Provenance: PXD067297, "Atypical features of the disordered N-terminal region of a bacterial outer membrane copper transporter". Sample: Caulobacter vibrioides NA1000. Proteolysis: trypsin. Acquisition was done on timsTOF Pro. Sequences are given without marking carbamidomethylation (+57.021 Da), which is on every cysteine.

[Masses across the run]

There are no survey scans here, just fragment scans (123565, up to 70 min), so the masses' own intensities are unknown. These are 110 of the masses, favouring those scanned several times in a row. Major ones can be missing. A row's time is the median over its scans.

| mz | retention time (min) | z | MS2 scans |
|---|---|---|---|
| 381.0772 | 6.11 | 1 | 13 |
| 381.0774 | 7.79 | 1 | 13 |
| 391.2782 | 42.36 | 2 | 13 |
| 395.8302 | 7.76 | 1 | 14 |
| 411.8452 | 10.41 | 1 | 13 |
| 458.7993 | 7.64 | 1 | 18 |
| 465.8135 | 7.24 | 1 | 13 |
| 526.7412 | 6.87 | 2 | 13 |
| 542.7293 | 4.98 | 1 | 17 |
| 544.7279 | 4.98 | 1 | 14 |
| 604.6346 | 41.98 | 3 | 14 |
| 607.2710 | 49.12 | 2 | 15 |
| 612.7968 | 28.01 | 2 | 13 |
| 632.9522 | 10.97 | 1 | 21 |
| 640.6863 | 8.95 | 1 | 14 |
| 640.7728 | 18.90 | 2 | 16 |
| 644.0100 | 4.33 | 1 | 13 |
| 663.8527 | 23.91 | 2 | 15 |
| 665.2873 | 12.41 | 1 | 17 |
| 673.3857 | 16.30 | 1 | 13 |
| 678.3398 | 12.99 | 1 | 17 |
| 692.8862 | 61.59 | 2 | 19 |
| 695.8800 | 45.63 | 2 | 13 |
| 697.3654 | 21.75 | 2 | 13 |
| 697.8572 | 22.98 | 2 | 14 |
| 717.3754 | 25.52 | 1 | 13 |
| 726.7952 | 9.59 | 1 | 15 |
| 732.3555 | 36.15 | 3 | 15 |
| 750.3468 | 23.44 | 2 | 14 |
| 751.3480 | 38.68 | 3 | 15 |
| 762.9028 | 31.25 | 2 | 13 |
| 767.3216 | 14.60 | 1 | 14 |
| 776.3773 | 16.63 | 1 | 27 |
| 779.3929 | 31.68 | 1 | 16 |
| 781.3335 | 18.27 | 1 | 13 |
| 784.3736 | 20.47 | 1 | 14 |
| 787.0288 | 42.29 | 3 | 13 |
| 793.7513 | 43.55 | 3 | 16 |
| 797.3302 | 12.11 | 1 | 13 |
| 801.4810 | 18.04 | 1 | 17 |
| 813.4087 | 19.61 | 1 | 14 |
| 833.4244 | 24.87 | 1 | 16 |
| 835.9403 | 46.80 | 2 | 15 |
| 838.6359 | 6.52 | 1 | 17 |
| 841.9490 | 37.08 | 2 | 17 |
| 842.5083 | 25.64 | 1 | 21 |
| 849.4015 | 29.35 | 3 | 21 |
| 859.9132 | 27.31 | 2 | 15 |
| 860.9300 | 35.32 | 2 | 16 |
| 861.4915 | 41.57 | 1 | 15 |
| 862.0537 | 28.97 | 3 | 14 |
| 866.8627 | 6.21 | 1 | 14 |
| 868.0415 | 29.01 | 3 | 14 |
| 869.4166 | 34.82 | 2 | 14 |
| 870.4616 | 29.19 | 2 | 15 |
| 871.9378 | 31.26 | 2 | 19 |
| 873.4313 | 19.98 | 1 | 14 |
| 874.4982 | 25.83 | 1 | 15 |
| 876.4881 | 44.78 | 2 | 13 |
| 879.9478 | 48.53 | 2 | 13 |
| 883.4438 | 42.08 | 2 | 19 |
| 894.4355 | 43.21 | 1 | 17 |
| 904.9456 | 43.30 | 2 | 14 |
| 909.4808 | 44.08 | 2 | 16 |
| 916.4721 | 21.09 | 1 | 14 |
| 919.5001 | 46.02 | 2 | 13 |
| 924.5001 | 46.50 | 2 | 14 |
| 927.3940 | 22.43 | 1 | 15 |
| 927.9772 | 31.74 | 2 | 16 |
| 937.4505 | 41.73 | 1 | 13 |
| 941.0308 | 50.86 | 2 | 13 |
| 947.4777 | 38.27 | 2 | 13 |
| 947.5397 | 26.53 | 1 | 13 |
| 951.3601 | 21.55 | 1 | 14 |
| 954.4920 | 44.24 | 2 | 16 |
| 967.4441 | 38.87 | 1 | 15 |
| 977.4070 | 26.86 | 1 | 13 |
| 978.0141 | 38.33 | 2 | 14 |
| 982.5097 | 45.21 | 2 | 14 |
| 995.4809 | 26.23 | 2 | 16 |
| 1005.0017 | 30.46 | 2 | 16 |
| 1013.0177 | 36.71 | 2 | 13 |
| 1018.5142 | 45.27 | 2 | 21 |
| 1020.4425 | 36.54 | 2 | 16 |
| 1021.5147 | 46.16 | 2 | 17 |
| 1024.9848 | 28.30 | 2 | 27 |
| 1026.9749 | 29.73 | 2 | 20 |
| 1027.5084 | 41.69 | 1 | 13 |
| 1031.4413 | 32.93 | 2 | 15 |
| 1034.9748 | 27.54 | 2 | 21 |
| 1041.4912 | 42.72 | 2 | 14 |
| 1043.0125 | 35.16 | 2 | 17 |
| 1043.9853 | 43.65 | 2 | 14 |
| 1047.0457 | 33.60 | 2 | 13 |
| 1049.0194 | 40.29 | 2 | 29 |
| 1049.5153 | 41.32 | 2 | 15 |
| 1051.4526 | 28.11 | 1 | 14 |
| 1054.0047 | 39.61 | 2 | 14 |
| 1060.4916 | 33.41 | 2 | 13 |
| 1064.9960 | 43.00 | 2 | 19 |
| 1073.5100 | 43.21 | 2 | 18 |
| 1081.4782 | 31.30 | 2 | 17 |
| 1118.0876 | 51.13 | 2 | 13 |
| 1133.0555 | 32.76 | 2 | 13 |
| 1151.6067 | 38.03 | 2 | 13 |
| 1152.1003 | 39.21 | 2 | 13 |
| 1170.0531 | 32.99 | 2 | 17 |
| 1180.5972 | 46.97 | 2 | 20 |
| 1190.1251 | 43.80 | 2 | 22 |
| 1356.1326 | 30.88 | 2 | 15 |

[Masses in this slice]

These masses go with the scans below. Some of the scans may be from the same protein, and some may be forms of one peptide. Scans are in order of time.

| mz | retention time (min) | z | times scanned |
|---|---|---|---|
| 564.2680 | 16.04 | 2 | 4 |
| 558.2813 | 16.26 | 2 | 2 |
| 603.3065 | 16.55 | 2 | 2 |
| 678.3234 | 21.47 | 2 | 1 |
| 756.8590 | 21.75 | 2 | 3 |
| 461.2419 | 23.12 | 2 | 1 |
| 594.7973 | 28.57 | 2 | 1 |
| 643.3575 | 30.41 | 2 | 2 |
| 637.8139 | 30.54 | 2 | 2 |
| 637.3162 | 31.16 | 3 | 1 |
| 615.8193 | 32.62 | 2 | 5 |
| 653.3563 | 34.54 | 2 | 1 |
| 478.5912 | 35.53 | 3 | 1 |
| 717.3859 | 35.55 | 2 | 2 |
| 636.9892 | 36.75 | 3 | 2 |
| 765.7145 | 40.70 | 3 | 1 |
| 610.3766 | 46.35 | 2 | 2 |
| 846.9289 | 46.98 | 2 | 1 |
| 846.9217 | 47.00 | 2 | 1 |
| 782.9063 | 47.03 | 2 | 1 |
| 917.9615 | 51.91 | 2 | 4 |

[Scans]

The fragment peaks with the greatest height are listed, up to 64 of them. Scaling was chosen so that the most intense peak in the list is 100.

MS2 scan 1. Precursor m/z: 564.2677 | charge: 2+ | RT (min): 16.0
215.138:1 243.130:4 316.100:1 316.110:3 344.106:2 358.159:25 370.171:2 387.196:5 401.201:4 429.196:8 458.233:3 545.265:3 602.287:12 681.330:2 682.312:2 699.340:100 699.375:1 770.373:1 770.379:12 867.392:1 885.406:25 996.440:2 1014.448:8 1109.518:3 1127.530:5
Fragment annotation:
* 387.196 = y3
* 458.233 = y4
* 545.265 = y5
* 602.287 = y6
* 699.340 = y7
* 770.379 = y8
* 885.406 = y9
* 1014.448 = y10
* 243.130 = b2
* 358.159 = b3
* 429.196 = b4
* 370.171 = y3-NH3
* 681.330 = y7-H2O
* 682.312 = y7-NH3
* 867.392 = y9-H2O
* 996.440 = y10-H2O
* 215.138 = a2
* 401.201 = a4
* 1127.530 = precursor
* 316.110 = int. EDA
Peptide call: IEDAPGSAPDR
Conf.: 99%
Close rivals: none
Protein: Outer membrane protein assembly factor BamA (bamA, A0A0H3C9L0)

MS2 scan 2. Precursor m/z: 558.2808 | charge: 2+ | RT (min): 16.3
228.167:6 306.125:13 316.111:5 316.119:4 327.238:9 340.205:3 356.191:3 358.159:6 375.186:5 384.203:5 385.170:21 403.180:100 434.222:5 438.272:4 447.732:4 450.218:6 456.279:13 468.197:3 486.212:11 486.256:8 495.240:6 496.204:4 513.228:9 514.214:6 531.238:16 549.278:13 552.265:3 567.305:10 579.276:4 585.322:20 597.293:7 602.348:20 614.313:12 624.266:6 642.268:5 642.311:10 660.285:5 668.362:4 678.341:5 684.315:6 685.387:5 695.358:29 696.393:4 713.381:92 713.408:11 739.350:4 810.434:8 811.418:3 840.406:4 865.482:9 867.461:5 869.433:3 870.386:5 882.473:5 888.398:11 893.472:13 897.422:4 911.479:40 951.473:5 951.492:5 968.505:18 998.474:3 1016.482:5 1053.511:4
Fragment annotation:
* 306.125 = y3
* 403.180 = y4
* 531.238 = y5
* 660.285 = y6
* 888.398 = y8
* 1016.482 = y9
* 228.167 = b2
* 327.238 = b3
* 456.279 = b4
* 585.322 = b5
* 713.381 = b6
* 810.434 = b7
* 911.479 = b8
* 968.505 = b9
* 385.170 = y4-H2O
* 513.228 = y5-H2O
* 514.214 = y5-NH3
* 642.268 = y6-H2O
* 870.386 = y8-H2O
* 998.474 = y9-H2O
* 438.272 = b4-H2O
* 567.305 = b5-H2O
* 893.472 = b8-H2O
* 447.732 = b8-NH3++
* 951.473 = b9-NH3
* 685.387 = a6
* 549.278 = precursor-H2O++
* 358.159 = int. VEE
* 486.256 = int. KVEE
Peptide call: VKVEEQPTGE
Conf.: 99%
Close rivals: none
Protein: Outer membrane protein assembly factor BamA (bamA, A0A0H3C9L0)

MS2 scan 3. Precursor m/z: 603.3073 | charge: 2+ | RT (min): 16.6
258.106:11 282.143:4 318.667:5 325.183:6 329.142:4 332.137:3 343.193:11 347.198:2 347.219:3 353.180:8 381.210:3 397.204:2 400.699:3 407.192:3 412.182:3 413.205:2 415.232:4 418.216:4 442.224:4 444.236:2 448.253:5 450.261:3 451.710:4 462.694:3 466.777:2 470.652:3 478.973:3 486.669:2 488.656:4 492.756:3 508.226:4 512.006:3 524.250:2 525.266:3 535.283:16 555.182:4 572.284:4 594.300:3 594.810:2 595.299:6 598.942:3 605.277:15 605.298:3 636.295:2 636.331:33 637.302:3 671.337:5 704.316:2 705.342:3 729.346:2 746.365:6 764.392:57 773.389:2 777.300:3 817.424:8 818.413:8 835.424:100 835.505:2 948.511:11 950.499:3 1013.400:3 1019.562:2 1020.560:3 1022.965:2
Fragment annotation:
* 347.198 = y3
* 448.253 = y4
* 535.283 = y5
* 636.331 = y6
* 318.667 = y6++
* 764.392 = y7
* 835.424 = y8
* 418.216 = y8++
* 948.511 = y9
* 1019.562 = y10
* 258.106 = b3
* 442.224 = b5
* 671.337 = b7
* 746.365 = y7-H2O
* 817.424 = y8-H2O
* 818.413 = y8-NH3
* 353.180 = b4-H2O
* 594.300 = precursor-H2O++
Peptide call: ADAIAQTSTTAR
Conf.: 99%
Close rivals: none
Protein: NADH-dependent flavin oxidoreductase (CCNA_03179, A0A0H3CAY7)

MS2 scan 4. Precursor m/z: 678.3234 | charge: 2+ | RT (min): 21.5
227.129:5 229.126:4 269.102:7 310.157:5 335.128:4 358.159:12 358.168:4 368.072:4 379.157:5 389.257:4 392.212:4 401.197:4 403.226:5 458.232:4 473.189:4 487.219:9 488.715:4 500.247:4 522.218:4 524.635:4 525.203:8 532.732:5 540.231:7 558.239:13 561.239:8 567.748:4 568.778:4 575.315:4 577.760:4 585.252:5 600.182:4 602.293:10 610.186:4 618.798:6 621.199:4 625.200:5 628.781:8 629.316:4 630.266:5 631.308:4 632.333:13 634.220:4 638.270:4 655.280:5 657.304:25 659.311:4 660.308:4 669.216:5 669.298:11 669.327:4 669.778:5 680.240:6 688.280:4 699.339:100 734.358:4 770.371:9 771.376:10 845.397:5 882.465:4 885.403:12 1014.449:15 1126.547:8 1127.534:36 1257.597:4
Relative to scan 1, the neutral mass is about 228.11 Da heavier. The peaks in common include scan 1's y4, y6, y7, y8, y9 and y10. Moved by the same mass: that scan's b4 to 657.304 (b6 here).
Fragment annotation:
* 458.232 = y4
* 602.293 = y6
* 699.339 = y7
* 770.371 = y8
* 885.403 = y9
* 1014.449 = y10
* 1127.534 = y11
* 628.781 = y12++
* 657.304 = b6
* 585.252 = y6-NH3
* 629.316 = a6
* 669.327 = precursor-H2O++
* 358.159 = int. IED
Peptide call: VEIEDAPGSAPDR
Conf.: 99%
Close rivals: none
Protein: Outer membrane protein assembly factor BamA (bamA, A0A0H3C9L0)

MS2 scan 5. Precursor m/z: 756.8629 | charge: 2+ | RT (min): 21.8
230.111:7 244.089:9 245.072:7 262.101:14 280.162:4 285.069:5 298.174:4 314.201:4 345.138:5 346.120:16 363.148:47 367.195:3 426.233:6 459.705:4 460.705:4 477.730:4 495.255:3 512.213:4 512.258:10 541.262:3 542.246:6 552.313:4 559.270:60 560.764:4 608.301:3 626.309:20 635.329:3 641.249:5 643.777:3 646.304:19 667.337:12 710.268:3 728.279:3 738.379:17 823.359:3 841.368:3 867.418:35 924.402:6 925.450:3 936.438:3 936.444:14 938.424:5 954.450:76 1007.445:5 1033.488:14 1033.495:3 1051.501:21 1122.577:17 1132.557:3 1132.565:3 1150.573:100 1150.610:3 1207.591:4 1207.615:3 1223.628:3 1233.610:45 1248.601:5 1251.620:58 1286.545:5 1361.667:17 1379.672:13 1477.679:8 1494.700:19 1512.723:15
Fragment annotation:
* 262.101 = y2
* 363.148 = y3
* 559.270 = y5
* 646.304 = y6
* 1286.545 = y12
* 643.777 = y12++
* 314.201 = b3
* 552.313 = b5
* 667.337 = b6
* 738.379 = b7
* 867.418 = b8
* 954.450 = b9
* 477.730 = b9++
* 1051.501 = b10
* 1150.573 = b11
* 1251.620 = b12
* 626.309 = b12++
* 1379.672 = b13
* 244.089 = y2-H2O
* 245.072 = y2-NH3
* 345.138 = y3-H2O
* 346.120 = y3-NH3
* 541.262 = y5-H2O
* 542.246 = y5-NH3
* 936.444 = b9-H2O
* 1033.495 = b10-H2O
* 1132.565 = b11-H2O
* 1233.610 = b12-H2O
* 1361.667 = b13-H2O
* 1122.577 = a11
* 1223.628 = a12
* 1512.723 = precursor
* 230.111 = int. TQ
* 280.162 = int. PVT-H2O
* 298.174 = int. PVT
* 426.233 = int. PVTQ
Peptide call: IISTHDAESPVTQD
Conf.: 99%
Close rivals: none
Protein: Superoxide dismutase (CCNA_03672, A0A0H3CDZ7)

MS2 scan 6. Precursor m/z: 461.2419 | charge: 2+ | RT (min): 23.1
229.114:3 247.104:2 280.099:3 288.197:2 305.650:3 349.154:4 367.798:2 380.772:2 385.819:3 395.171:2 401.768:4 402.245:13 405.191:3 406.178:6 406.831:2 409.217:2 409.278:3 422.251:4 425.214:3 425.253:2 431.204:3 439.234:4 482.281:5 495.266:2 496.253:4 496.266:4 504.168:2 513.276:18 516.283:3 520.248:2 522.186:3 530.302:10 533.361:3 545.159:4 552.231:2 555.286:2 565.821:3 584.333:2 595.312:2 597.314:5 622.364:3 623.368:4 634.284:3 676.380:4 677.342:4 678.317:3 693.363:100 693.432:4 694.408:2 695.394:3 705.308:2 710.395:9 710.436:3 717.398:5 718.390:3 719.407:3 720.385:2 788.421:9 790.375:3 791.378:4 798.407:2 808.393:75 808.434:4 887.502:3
Fragment annotation:
* 402.245 = y3
* 530.302 = y4
* 693.363 = y5
* 808.393 = y6
* 634.284 = b5
* 513.276 = y4-NH3
* 790.375 = y6-H2O
* 791.378 = y6-NH3
Peptide call: LDYQNLR
Conf.: 99%
Close rivals: none
Protein: Superoxide dismutase (CCNA_03672, A0A0H3CDZ7)

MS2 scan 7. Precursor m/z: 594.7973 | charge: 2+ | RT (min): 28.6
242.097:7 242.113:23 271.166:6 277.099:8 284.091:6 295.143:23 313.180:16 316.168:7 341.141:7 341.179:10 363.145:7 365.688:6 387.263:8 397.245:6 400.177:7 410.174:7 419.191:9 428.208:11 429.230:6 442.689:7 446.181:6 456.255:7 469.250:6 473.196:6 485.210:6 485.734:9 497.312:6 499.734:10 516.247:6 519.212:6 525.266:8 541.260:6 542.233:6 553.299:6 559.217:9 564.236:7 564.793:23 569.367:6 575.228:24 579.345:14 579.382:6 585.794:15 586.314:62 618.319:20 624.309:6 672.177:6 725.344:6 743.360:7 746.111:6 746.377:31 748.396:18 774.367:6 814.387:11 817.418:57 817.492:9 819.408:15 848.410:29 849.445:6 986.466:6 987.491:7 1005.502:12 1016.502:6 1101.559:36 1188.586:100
Fragment annotation:
* 586.314 = y5
* 848.410 = y7
* 1101.559 = y10
* 242.113 = b3
* 341.179 = b4
* 814.387 = b8
* 987.491 = y9-NH3
* 585.794 = precursor-H2O++
* 1188.586 = precursor
* 419.191 = int. GVFD
* 516.247 = int. PGVFD
Peptide call: SPGVFDPNIKD
Conf.: 98%
Close rivals: none
Protein: Outer membrane protein assembly factor BamA (bamA, A0A0H3C9L0)

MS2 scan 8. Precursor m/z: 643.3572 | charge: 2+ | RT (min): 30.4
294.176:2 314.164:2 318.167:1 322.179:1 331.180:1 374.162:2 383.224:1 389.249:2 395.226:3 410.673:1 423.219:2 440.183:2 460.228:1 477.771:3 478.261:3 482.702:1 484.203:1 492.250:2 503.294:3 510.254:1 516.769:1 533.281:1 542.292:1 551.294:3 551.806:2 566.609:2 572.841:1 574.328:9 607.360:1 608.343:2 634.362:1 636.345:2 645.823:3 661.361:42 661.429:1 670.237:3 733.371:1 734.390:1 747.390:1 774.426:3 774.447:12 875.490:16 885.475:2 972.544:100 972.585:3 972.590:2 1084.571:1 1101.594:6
Fragment annotation:
* 389.249 = y3
* 503.294 = y4
* 574.328 = y5
* 661.361 = y6
* 331.180 = y6++
* 774.447 = y7
* 875.490 = y8
* 972.544 = y9
* 1101.594 = y10
* 551.294 = y10++
* 322.179 = y6-H2O++
* 477.771 = y9-H2O++
* 478.261 = y9-NH3++
* 1084.571 = y10-NH3
* 542.292 = y10-H2O++
* 634.362 = precursor-H2O++
Peptide call: ALEPTISANTLR
Conf.: 99%
Close rivals: none
Protein: Superoxide dismutase (CCNA_03672, A0A0H3CDZ7)

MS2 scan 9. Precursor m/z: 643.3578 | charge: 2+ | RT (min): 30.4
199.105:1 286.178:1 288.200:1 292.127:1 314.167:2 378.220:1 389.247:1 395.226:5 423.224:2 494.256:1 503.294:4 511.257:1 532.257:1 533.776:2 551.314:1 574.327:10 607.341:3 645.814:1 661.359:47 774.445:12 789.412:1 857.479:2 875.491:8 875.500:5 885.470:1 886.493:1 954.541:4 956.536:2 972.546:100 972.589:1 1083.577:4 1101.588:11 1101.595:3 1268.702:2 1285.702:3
The same precursor as scan 8 and at about the same time. The peaks in common include scan 8's y3, y4, y5, y6, y7, y8, y9 and y10.
Fragment annotation:
* 288.200 = y2
* 389.247 = y3
* 503.294 = y4
* 574.327 = y5
* 661.359 = y6
* 774.445 = y7
* 875.491 = y8
* 972.546 = y9
* 1101.588 = y10
* 314.167 = b3
* 857.479 = y8-H2O
* 954.541 = y9-H2O
* 1083.577 = y10-H2O
* 494.256 = b5-H2O
* 607.341 = b6-H2O
* 286.178 = a3
* 1285.702 = precursor
* 199.105 = int. PT
Peptide call: ALEPTISANTLR
Conf.: 99%
Close rivals: none
Protein: Superoxide dismutase (CCNA_03672, A0A0H3CDZ7)

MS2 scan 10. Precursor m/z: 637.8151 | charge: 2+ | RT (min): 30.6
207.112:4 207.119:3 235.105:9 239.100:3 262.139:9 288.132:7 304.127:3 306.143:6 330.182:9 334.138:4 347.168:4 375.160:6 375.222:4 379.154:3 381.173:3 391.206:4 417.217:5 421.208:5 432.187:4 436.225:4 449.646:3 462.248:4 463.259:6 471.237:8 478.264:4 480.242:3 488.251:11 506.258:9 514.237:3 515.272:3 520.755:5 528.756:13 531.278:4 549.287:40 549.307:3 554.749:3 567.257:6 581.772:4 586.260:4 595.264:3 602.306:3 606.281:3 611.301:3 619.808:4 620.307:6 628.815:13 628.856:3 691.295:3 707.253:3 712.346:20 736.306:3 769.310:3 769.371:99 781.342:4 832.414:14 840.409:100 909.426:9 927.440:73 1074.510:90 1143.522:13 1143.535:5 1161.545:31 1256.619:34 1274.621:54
Fragment annotation:
* 262.139 = y2
* 375.222 = y3
* 462.248 = y4
* 549.287 = y5
* 712.346 = y6
* 769.371 = y7
* 840.409 = y8
* 927.440 = y9
* 1074.510 = y10
* 1161.545 = y11
* 506.258 = b5
* 531.278 = y5-H2O
* 909.426 = y9-H2O
* 528.756 = y10-H2O++
* 1143.535 = y11-H2O
* 330.182 = b3-H2O
* 417.217 = b4-H2O
* 488.251 = b5-H2O
* 478.264 = a5
* 628.815 = precursor-H2O++
* 1274.621 = precursor
* 207.112 = int. SF-CO
* 235.105 = int. SF
* 288.132 = int. FSA-H2O
* 306.143 = int. FSA
Peptide call: LSFSAGYSSIDK
Conf.: 99%
Close rivals: none
Protein: Outer membrane protein assembly factor BamA (bamA, A0A0H3C9L0)

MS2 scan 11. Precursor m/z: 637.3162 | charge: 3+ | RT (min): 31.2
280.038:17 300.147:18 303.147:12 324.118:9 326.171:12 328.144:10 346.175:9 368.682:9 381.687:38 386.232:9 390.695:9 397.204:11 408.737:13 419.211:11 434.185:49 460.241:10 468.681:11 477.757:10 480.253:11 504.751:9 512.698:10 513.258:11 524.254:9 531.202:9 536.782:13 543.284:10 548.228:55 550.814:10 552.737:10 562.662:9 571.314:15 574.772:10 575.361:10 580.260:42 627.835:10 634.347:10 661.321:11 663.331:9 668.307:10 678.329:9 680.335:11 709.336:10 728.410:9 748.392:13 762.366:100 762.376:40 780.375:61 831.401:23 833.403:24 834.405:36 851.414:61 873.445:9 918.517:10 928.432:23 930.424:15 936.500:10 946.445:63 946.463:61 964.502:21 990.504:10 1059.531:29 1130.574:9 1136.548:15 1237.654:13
Fragment annotation:
* 434.185 = y4
* 548.228 = y5
* 661.321 = y6
* 946.445 = y9
* 1059.531 = y10
* 1130.574 = y11
* 580.260 = b5
* 780.375 = b7
* 390.695 = b7++
* 851.414 = b8
* 964.502 = b9
* 1136.548 = b11
* 531.202 = y5-NH3
* 928.432 = y9-H2O
* 762.366 = b7-H2O
* 381.687 = b7-H2O++
* 833.403 = b8-H2O
* 936.500 = a9
Peptide call: HHAAYVTALN[Deamidated]GLLNGDDK
Conf.: 90%
Close rivals: none
Protein: Superoxide dismutase (CCNA_03672, A0A0H3CDZ7)

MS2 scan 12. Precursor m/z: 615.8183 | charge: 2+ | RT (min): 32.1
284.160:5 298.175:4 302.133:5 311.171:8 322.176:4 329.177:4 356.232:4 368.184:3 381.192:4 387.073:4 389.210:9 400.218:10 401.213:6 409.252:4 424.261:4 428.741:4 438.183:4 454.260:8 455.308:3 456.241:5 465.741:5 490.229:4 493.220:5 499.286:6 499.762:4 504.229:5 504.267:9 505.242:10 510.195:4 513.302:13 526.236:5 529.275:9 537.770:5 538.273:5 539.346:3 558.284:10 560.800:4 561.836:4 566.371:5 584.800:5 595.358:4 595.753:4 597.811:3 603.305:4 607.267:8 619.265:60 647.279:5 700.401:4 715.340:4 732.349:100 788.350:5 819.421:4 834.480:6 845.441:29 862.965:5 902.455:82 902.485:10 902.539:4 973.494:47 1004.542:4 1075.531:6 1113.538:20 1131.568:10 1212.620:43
Fragment annotation:
* 389.210 = y3
* 619.265 = y5
* 732.349 = y6
* 845.441 = y7
* 902.455 = y8
* 973.494 = y9
* 537.770 = y10++
* 1131.568 = y11
* 329.177 = b4
* 499.286 = b6
* 1113.538 = y11-H2O
* 311.171 = b4-H2O
* 538.273 = y10++ M+1
Peptide call: VGTAGLLDDVDR
Conf.: 99%
Close rivals: none
Protein: Outer membrane protein assembly factor BamA (bamA, A0A0H3C9L0)

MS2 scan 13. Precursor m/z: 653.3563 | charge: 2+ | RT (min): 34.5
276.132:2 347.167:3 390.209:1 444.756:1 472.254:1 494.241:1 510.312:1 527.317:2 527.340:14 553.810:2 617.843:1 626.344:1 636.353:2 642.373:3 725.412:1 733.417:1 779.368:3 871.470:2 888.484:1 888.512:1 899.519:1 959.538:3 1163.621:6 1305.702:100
Fragment annotation:
* 527.340 = y4
* 642.373 = y5
* 888.512 = y7
* 444.756 = y7++
* 959.538 = y8
* 553.810 = y9++
* 1163.621 = y10
* 617.843 = y11++
* 347.167 = b4
* 779.368 = b8
* 510.312 = y4-NH3
* 871.470 = y7-NH3
* 1305.702 = precursor
* 276.132 = int. AGF
Peptide call: AAGFAFVDVRPR
Conf.: 99%
Close rivals: none
Protein: Outer membrane protein assembly factor BamA (bamA, A0A0H3C9L0)

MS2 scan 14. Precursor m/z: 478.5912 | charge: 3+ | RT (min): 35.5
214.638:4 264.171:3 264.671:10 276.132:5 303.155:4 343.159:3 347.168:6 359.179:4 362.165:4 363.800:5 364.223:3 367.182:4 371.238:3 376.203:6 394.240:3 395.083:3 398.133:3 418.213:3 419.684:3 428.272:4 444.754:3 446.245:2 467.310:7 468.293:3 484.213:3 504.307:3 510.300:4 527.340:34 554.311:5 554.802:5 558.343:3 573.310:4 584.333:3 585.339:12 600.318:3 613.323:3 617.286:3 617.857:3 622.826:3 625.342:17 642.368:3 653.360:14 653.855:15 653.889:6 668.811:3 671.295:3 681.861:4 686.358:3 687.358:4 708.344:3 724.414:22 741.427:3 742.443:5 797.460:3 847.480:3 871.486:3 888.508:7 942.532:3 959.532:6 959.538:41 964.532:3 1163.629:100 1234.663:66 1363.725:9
Relative to scan 13, the neutral mass is about 128.05 Da heavier. Recurring here: that scan's y4, y5, y7, y7++, y8 and y10. Moved by the same mass, divided by the ion's charge: that scan's y11++ to 681.861 (y13++ here).
Fragment annotation:
* 428.272 = y3
* 214.638 = y3++
* 527.340 = y4
* 264.171 = y4++
* 642.368 = y5
* 741.427 = y6
* 888.508 = y7
* 444.754 = y7++
* 959.538 = y8
* 1163.629 = y10
* 1234.663 = y11
* 653.360 = y12++
* 681.861 = y13++
* 625.342 = y5-NH3
* 724.414 = y6-NH3
* 871.486 = y7-NH3
* 942.532 = y8-NH3
* 573.310 = y10-H2O++
* 276.132 = int. AGF
* 347.168 = int. AAGF
Peptide call: AGAAGFAFVDVRPR
Conf.: 99%
Close rivals: none
Protein: Outer membrane protein assembly factor BamA (bamA, A0A0H3C9L0)

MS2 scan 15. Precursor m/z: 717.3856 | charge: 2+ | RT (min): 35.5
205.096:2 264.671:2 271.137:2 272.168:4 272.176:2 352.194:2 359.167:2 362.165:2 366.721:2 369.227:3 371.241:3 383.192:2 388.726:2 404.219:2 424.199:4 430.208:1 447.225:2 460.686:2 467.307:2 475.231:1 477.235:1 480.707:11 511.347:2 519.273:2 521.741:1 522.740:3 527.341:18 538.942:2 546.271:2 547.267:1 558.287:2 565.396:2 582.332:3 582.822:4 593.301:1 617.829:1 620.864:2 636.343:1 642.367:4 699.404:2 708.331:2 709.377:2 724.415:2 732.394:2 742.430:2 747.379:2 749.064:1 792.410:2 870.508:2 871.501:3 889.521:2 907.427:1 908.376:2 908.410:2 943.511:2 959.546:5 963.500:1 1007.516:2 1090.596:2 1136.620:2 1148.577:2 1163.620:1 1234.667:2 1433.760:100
The same neutral mass as scan 14, at another charge and at about the same time. Recurring here: that scan's y4, y5, y8, y10 and y11.
Fragment annotation:
* 272.168 = y2
* 527.341 = y4
* 642.367 = y5
* 959.546 = y8
* 1163.620 = y10
* 1234.667 = y11
* 617.829 = y11++
* 271.137 = b4
* 475.231 = b6
* 546.271 = b7
* 792.410 = b9
* 907.427 = b10
* 724.415 = y6-NH3
* 870.508 = y7-H2O
* 1433.760 = precursor
Peptide call: AGAAGFAFVDVRPR
Conf.: 99%
Close rivals: none
Protein: Outer membrane protein assembly factor BamA (bamA, A0A0H3C9L0)

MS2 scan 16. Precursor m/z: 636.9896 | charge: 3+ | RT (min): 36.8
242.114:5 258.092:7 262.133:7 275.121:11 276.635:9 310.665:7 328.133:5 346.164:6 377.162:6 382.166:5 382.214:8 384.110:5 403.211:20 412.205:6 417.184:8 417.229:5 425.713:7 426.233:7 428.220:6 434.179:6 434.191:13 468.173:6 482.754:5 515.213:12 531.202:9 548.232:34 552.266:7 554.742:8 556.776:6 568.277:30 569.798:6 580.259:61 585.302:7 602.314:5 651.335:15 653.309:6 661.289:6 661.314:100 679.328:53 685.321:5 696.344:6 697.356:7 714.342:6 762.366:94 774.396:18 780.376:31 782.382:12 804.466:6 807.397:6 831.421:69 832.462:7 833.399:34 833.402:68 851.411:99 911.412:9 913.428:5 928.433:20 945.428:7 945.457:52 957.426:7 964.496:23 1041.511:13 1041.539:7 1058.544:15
Against scan 11, this peptide measures about 0.98 Da lighter. Shared peaks include that scan's b5, b7, b8, b9, y4, y5 and y6. Shifted by that mass: that scan's y9 to 945.457, y10 to 1058.544.
Fragment annotation:
* 377.162 = y3
* 434.191 = y4
* 548.232 = y5
* 661.314 = y6
* 774.396 = y7
* 831.421 = y8
* 945.457 = y9
* 1058.544 = y10
* 275.121 = b2
* 346.164 = b3
* 580.259 = b5
* 679.328 = b6
* 780.376 = b7
* 851.411 = b8
* 964.496 = b9
* 482.754 = b9++
* 568.277 = b11++
* 531.202 = y5-NH3
* 928.433 = y9-NH3
* 1041.511 = y10-NH3
* 556.776 = y11-NH3++
* 762.366 = b7-H2O
* 833.402 = b8-H2O
* 552.266 = a5
* 651.335 = a6
Peptide call: HHAAYVTALNGLLNGDDK
Conf.: 99%
Close rivals: none
Protein: Superoxide dismutase (CCNA_03672, A0A0H3CDZ7)

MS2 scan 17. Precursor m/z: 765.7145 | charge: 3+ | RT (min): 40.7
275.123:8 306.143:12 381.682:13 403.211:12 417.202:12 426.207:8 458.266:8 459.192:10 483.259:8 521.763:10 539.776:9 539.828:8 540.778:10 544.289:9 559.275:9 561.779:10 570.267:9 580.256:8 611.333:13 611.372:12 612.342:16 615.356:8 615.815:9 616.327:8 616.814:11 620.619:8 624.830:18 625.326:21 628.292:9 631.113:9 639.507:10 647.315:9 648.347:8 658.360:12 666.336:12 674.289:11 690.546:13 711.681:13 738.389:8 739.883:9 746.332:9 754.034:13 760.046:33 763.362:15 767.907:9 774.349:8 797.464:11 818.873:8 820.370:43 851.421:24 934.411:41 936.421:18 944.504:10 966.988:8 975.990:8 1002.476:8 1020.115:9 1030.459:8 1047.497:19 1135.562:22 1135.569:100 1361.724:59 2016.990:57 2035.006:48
Relative to scan 16, this peptide measures about 386.17 Da heavier. The peaks in common include scan 16's b2, b5 and b8. Moved by the same mass: scan 16's y4 to 820.370 (y8 here), y5 to 934.411 (y9 here), y6 to 1047.497 (y10 here).
Fragment annotation:
* 763.362 = y7
* 820.370 = y8
* 934.411 = y9
* 1047.497 = y10
* 666.336 = y13++
* 275.123 = b2
* 417.202 = b4
* 580.256 = b5
* 851.421 = b8
* 426.207 = b8++
* 539.776 = b10++
* 1135.562 = b11
* 624.830 = b12++
* 1361.724 = b13
* 738.389 = b14++
* 2035.006 = b20
* 746.332 = y7-NH3
* 459.192 = y9-NH3++
* 1030.459 = y10-NH3
* 966.988 = y19-NH3++
* 381.682 = b7-H2O++
* 559.275 = b11-H2O++
* 615.815 = b12-H2O++
* 616.327 = b12-NH3++
* 2016.990 = b20-H2O
* 760.046 = precursor-NH3+++
* 306.143 = int. AAY
Peptide call: HHAAYVTALNGLLNGDDKGSLE
Conf.: 99%
Close rivals: none
Protein: Superoxide dismutase (CCNA_03672, A0A0H3CDZ7)

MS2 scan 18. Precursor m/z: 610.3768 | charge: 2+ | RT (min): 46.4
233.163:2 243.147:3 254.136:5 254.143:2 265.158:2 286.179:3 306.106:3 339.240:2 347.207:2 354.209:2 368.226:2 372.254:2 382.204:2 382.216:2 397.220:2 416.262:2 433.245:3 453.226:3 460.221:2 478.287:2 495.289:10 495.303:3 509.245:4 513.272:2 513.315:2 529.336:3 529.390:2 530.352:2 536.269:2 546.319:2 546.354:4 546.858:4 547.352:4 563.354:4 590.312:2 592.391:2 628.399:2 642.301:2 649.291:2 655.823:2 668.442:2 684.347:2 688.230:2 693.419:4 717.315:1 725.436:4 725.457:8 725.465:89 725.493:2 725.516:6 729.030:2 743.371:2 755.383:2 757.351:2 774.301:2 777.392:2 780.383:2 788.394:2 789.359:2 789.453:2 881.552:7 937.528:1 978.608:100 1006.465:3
Fragment annotation:
* 416.262 = y4
* 529.336 = y5
* 725.465 = y7
* 881.552 = y9
* 978.608 = y10
* 546.354 = y11++
* 495.289 = b6
* 563.354 = int. PGVPVI
* 546.858 = y11++ M+1
Peptide call: GALPGVPVIGIAR
Conf.: 98%
Close rivals: none
Protein: NADH-dependent flavin oxidoreductase (CCNA_03179, A0A0H3CAY7)

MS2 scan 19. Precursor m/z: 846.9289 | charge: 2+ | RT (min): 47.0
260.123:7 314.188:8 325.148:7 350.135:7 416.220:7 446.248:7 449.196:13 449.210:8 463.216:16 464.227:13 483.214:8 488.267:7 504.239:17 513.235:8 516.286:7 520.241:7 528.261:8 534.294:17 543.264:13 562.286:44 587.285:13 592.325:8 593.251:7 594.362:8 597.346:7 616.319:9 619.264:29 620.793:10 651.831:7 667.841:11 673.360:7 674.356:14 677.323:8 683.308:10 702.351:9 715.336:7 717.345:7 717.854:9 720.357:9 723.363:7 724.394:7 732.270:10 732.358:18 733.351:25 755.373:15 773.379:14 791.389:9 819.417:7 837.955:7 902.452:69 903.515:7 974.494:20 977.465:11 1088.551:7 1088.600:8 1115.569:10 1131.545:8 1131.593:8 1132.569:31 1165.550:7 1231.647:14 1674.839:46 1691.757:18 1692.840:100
Relative to scan 12, the neutral mass is about 462.22 Da heavier. Recurring here: that scan's y5 and y8. Moved by the same mass: that scan's b4 to 791.389 (b8 here).
Fragment annotation:
* 504.239 = y4
* 619.264 = y5
* 902.452 = y8
* 463.216 = b4
* 562.286 = b5
* 720.357 = b7
* 791.389 = b8
* 773.379 = b8-H2O
* 1692.840 = precursor
* 350.135 = int. FSD
Peptide call: LFSDVGTAGLLDDVDR
Conf.: 90%
Close rivals: none
Protein: Outer membrane protein assembly factor BamA (bamA, A0A0H3C9L0)

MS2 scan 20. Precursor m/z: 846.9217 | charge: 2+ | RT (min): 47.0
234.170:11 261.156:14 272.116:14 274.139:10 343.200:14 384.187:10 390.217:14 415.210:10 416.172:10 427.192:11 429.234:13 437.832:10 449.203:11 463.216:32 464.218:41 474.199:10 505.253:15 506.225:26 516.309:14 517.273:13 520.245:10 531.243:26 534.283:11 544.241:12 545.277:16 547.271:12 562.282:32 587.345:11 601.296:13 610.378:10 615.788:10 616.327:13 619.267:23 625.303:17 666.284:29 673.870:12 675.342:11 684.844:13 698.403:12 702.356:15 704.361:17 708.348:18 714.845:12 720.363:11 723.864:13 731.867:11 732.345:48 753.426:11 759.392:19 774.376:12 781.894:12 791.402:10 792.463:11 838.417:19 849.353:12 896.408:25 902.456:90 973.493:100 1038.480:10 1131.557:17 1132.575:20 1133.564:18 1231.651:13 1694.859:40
The same precursor as scan 19 and at about the same time. The peaks in common include scan 19's b4, b5, b7, b8, y5 and y8.
Fragment annotation:
* 619.267 = y5
* 732.345 = y6
* 902.456 = y8
* 973.493 = y9
* 1131.557 = y11
* 261.156 = b2
* 463.216 = b4
* 562.282 = b5
* 720.363 = b7
* 791.402 = b8
* 708.348 = y14-NH3++
* 601.296 = b6-H2O
* 702.356 = b7-H2O
* 838.417 = precursor-NH3++
* 449.203 = int. FSDV
Peptide call: LFSDVGTAGLLDDVDR
Conf.: 90%
Close rivals: none
Protein: Outer membrane protein assembly factor BamA (bamA, A0A0H3C9L0)

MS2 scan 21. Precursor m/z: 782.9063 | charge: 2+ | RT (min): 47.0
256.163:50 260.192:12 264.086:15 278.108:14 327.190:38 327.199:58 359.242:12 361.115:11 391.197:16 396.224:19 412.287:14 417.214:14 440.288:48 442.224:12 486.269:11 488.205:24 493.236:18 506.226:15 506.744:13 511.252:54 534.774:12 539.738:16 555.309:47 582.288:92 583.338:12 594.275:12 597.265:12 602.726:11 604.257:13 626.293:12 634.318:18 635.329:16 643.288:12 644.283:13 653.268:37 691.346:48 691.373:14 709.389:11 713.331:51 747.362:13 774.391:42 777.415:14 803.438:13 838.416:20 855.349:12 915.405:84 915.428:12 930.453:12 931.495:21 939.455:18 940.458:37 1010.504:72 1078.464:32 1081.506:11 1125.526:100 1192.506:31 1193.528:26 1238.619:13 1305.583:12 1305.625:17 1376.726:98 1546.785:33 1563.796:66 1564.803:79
Fragment annotation:
* 260.192 = y2
* 634.318 = y6
* 691.346 = y7
* 838.416 = y8
* 939.455 = y9
* 1010.504 = y10
* 1125.526 = y11
* 1238.619 = y12
* 256.163 = b3
* 327.199 = b4
* 440.288 = b5
* 555.309 = b6
* 931.495 = b10
* 1305.625 = b14
* 709.389 = b8-H2O
* 774.391 = precursor-NH3++
* 1564.803 = precursor
* 361.115 = int. GGMD
Peptide call: LAAAIDATFGGMDALK
Conf.: 99%
Close rivals: none
Protein: Superoxide dismutase (CCNA_03672, A0A0H3CDZ7)

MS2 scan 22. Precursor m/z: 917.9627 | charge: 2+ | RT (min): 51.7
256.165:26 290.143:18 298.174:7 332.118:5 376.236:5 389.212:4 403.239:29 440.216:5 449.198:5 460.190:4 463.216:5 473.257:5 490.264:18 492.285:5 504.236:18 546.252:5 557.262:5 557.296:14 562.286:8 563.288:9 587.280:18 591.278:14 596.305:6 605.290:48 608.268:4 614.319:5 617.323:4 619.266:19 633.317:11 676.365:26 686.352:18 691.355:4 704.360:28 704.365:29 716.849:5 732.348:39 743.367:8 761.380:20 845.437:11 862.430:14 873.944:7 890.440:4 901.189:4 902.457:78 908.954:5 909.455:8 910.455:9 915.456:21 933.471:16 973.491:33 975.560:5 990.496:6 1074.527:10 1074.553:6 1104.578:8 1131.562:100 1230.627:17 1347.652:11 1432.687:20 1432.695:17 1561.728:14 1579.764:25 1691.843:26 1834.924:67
Against scan 19, this peptide measures about 142.07 Da heavier. The peaks in common include that scan's y4, y5 and y8. Shifted by that mass: scan 19's b4 to 605.290 (b6 here), b5 to 704.360 (b7 here), b7 to 862.430 (b9 here), b8 to 933.471 (b10 here).
Fragment annotation:
* 290.143 = y2
* 389.212 = y3
* 504.236 = y4
* 619.266 = y5
* 732.348 = y6
* 845.437 = y7
* 902.457 = y8
* 973.491 = y9
* 1074.553 = y10
* 1131.562 = y11
* 1230.627 = y12
* 1432.695 = y14
* 716.849 = y14++
* 1579.764 = y15
* 256.165 = b3
* 403.239 = b4
* 490.264 = b5
* 605.290 = b6
* 704.360 = b7
* 761.380 = b8
* 862.430 = b9
* 933.471 = b10
* 990.496 = b11
* 1561.728 = y15-H2O
* 587.280 = b6-H2O
* 686.352 = b7-H2O
* 743.367 = b8-H2O
* 915.456 = b10-H2O
* 676.365 = a7
* 908.954 = precursor-H2O++
* 909.455 = precursor-NH3++
* 1834.924 = precursor
* 463.216 = int. LFSD
Peptide call: AALFSDVGTAGLLDDVDR
Conf.: 99%
Close rivals: none
Protein: Outer membrane protein assembly factor BamA (bamA, A0A0H3C9L0)

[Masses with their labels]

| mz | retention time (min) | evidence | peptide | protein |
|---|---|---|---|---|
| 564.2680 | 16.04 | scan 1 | IEDAPGSAPDR | bamA |
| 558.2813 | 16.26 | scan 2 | VKVEEQPTGE | bamA |
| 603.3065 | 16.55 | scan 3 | ADAIAQTSTTAR | NADH-dependent flavin oxidoreductase (A0A0H3CAY7) |
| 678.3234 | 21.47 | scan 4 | VEIEDAPGSAPDR | bamA |
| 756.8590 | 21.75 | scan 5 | IISTHDAESPVTQD | Superoxide dismutase (A0A0H3CDZ7) |
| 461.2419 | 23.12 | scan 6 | LDYQNLR | Superoxide dismutase (A0A0H3CDZ7) |
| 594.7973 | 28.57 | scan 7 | SPGVFDPNIKD | bamA |
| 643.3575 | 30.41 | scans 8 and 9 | ALEPTISANTLR | Superoxide dismutase (A0A0H3CDZ7) |
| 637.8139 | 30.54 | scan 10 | LSFSAGYSSIDK | bamA |
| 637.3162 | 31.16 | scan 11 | HHAAYVTALN[Deamidated]GLLNGDDK | Superoxide dismutase (A0A0H3CDZ7) |
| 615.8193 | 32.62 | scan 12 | VGTAGLLDDVDR | bamA |
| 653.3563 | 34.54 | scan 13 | AAGFAFVDVRPR | bamA |
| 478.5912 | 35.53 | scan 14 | AGAAGFAFVDVRPR | bamA |
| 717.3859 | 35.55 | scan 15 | AGAAGFAFVDVRPR | bamA |
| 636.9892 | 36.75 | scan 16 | HHAAYVTALNGLLNGDDK | Superoxide dismutase (A0A0H3CDZ7) |
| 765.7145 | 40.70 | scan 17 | HHAAYVTALNGLLNGDDKGSLE | Superoxide dismutase (A0A0H3CDZ7) |
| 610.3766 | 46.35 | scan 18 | GALPGVPVIGIAR | NADH-dependent flavin oxidoreductase (A0A0H3CAY7) |
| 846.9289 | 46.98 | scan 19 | LFSDVGTAGLLDDVDR | bamA |
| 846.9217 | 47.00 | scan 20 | LFSDVGTAGLLDDVDR | bamA |
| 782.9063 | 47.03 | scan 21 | LAAAIDATFGGMDALK | Superoxide dismutase (A0A0H3CDZ7) |
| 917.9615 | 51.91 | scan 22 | AALFSDVGTAGLLDDVDR | bamA |

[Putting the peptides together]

- Scans 1, 2, 4, 7, 10, 12, 13, 14, 15, 19, 20 and 22: 10 peptides of Outer membrane protein assembly factor BamA (bamA, A0A0H3C9L0). These scans cover residues 328-341, 414-426, 431-452, 708-725 and 728-738 of its 787 residues.
- Scans 3 and 18: 2 peptides of NADH-dependent flavin oxidoreductase (CCNA_03179, A0A0H3CAY7). These scans cover residues 277-288 and 327-339 of its 425 residues.
- Scans 5, 6, 8, 9, 11, 16, 17 and 21: 6 peptides of Superoxide dismutase (CCNA_03672, A0A0H3CDZ7). These scans cover residues 14-25, 31-52, 91-106, 134-147 and 163-169 of its 206 residues.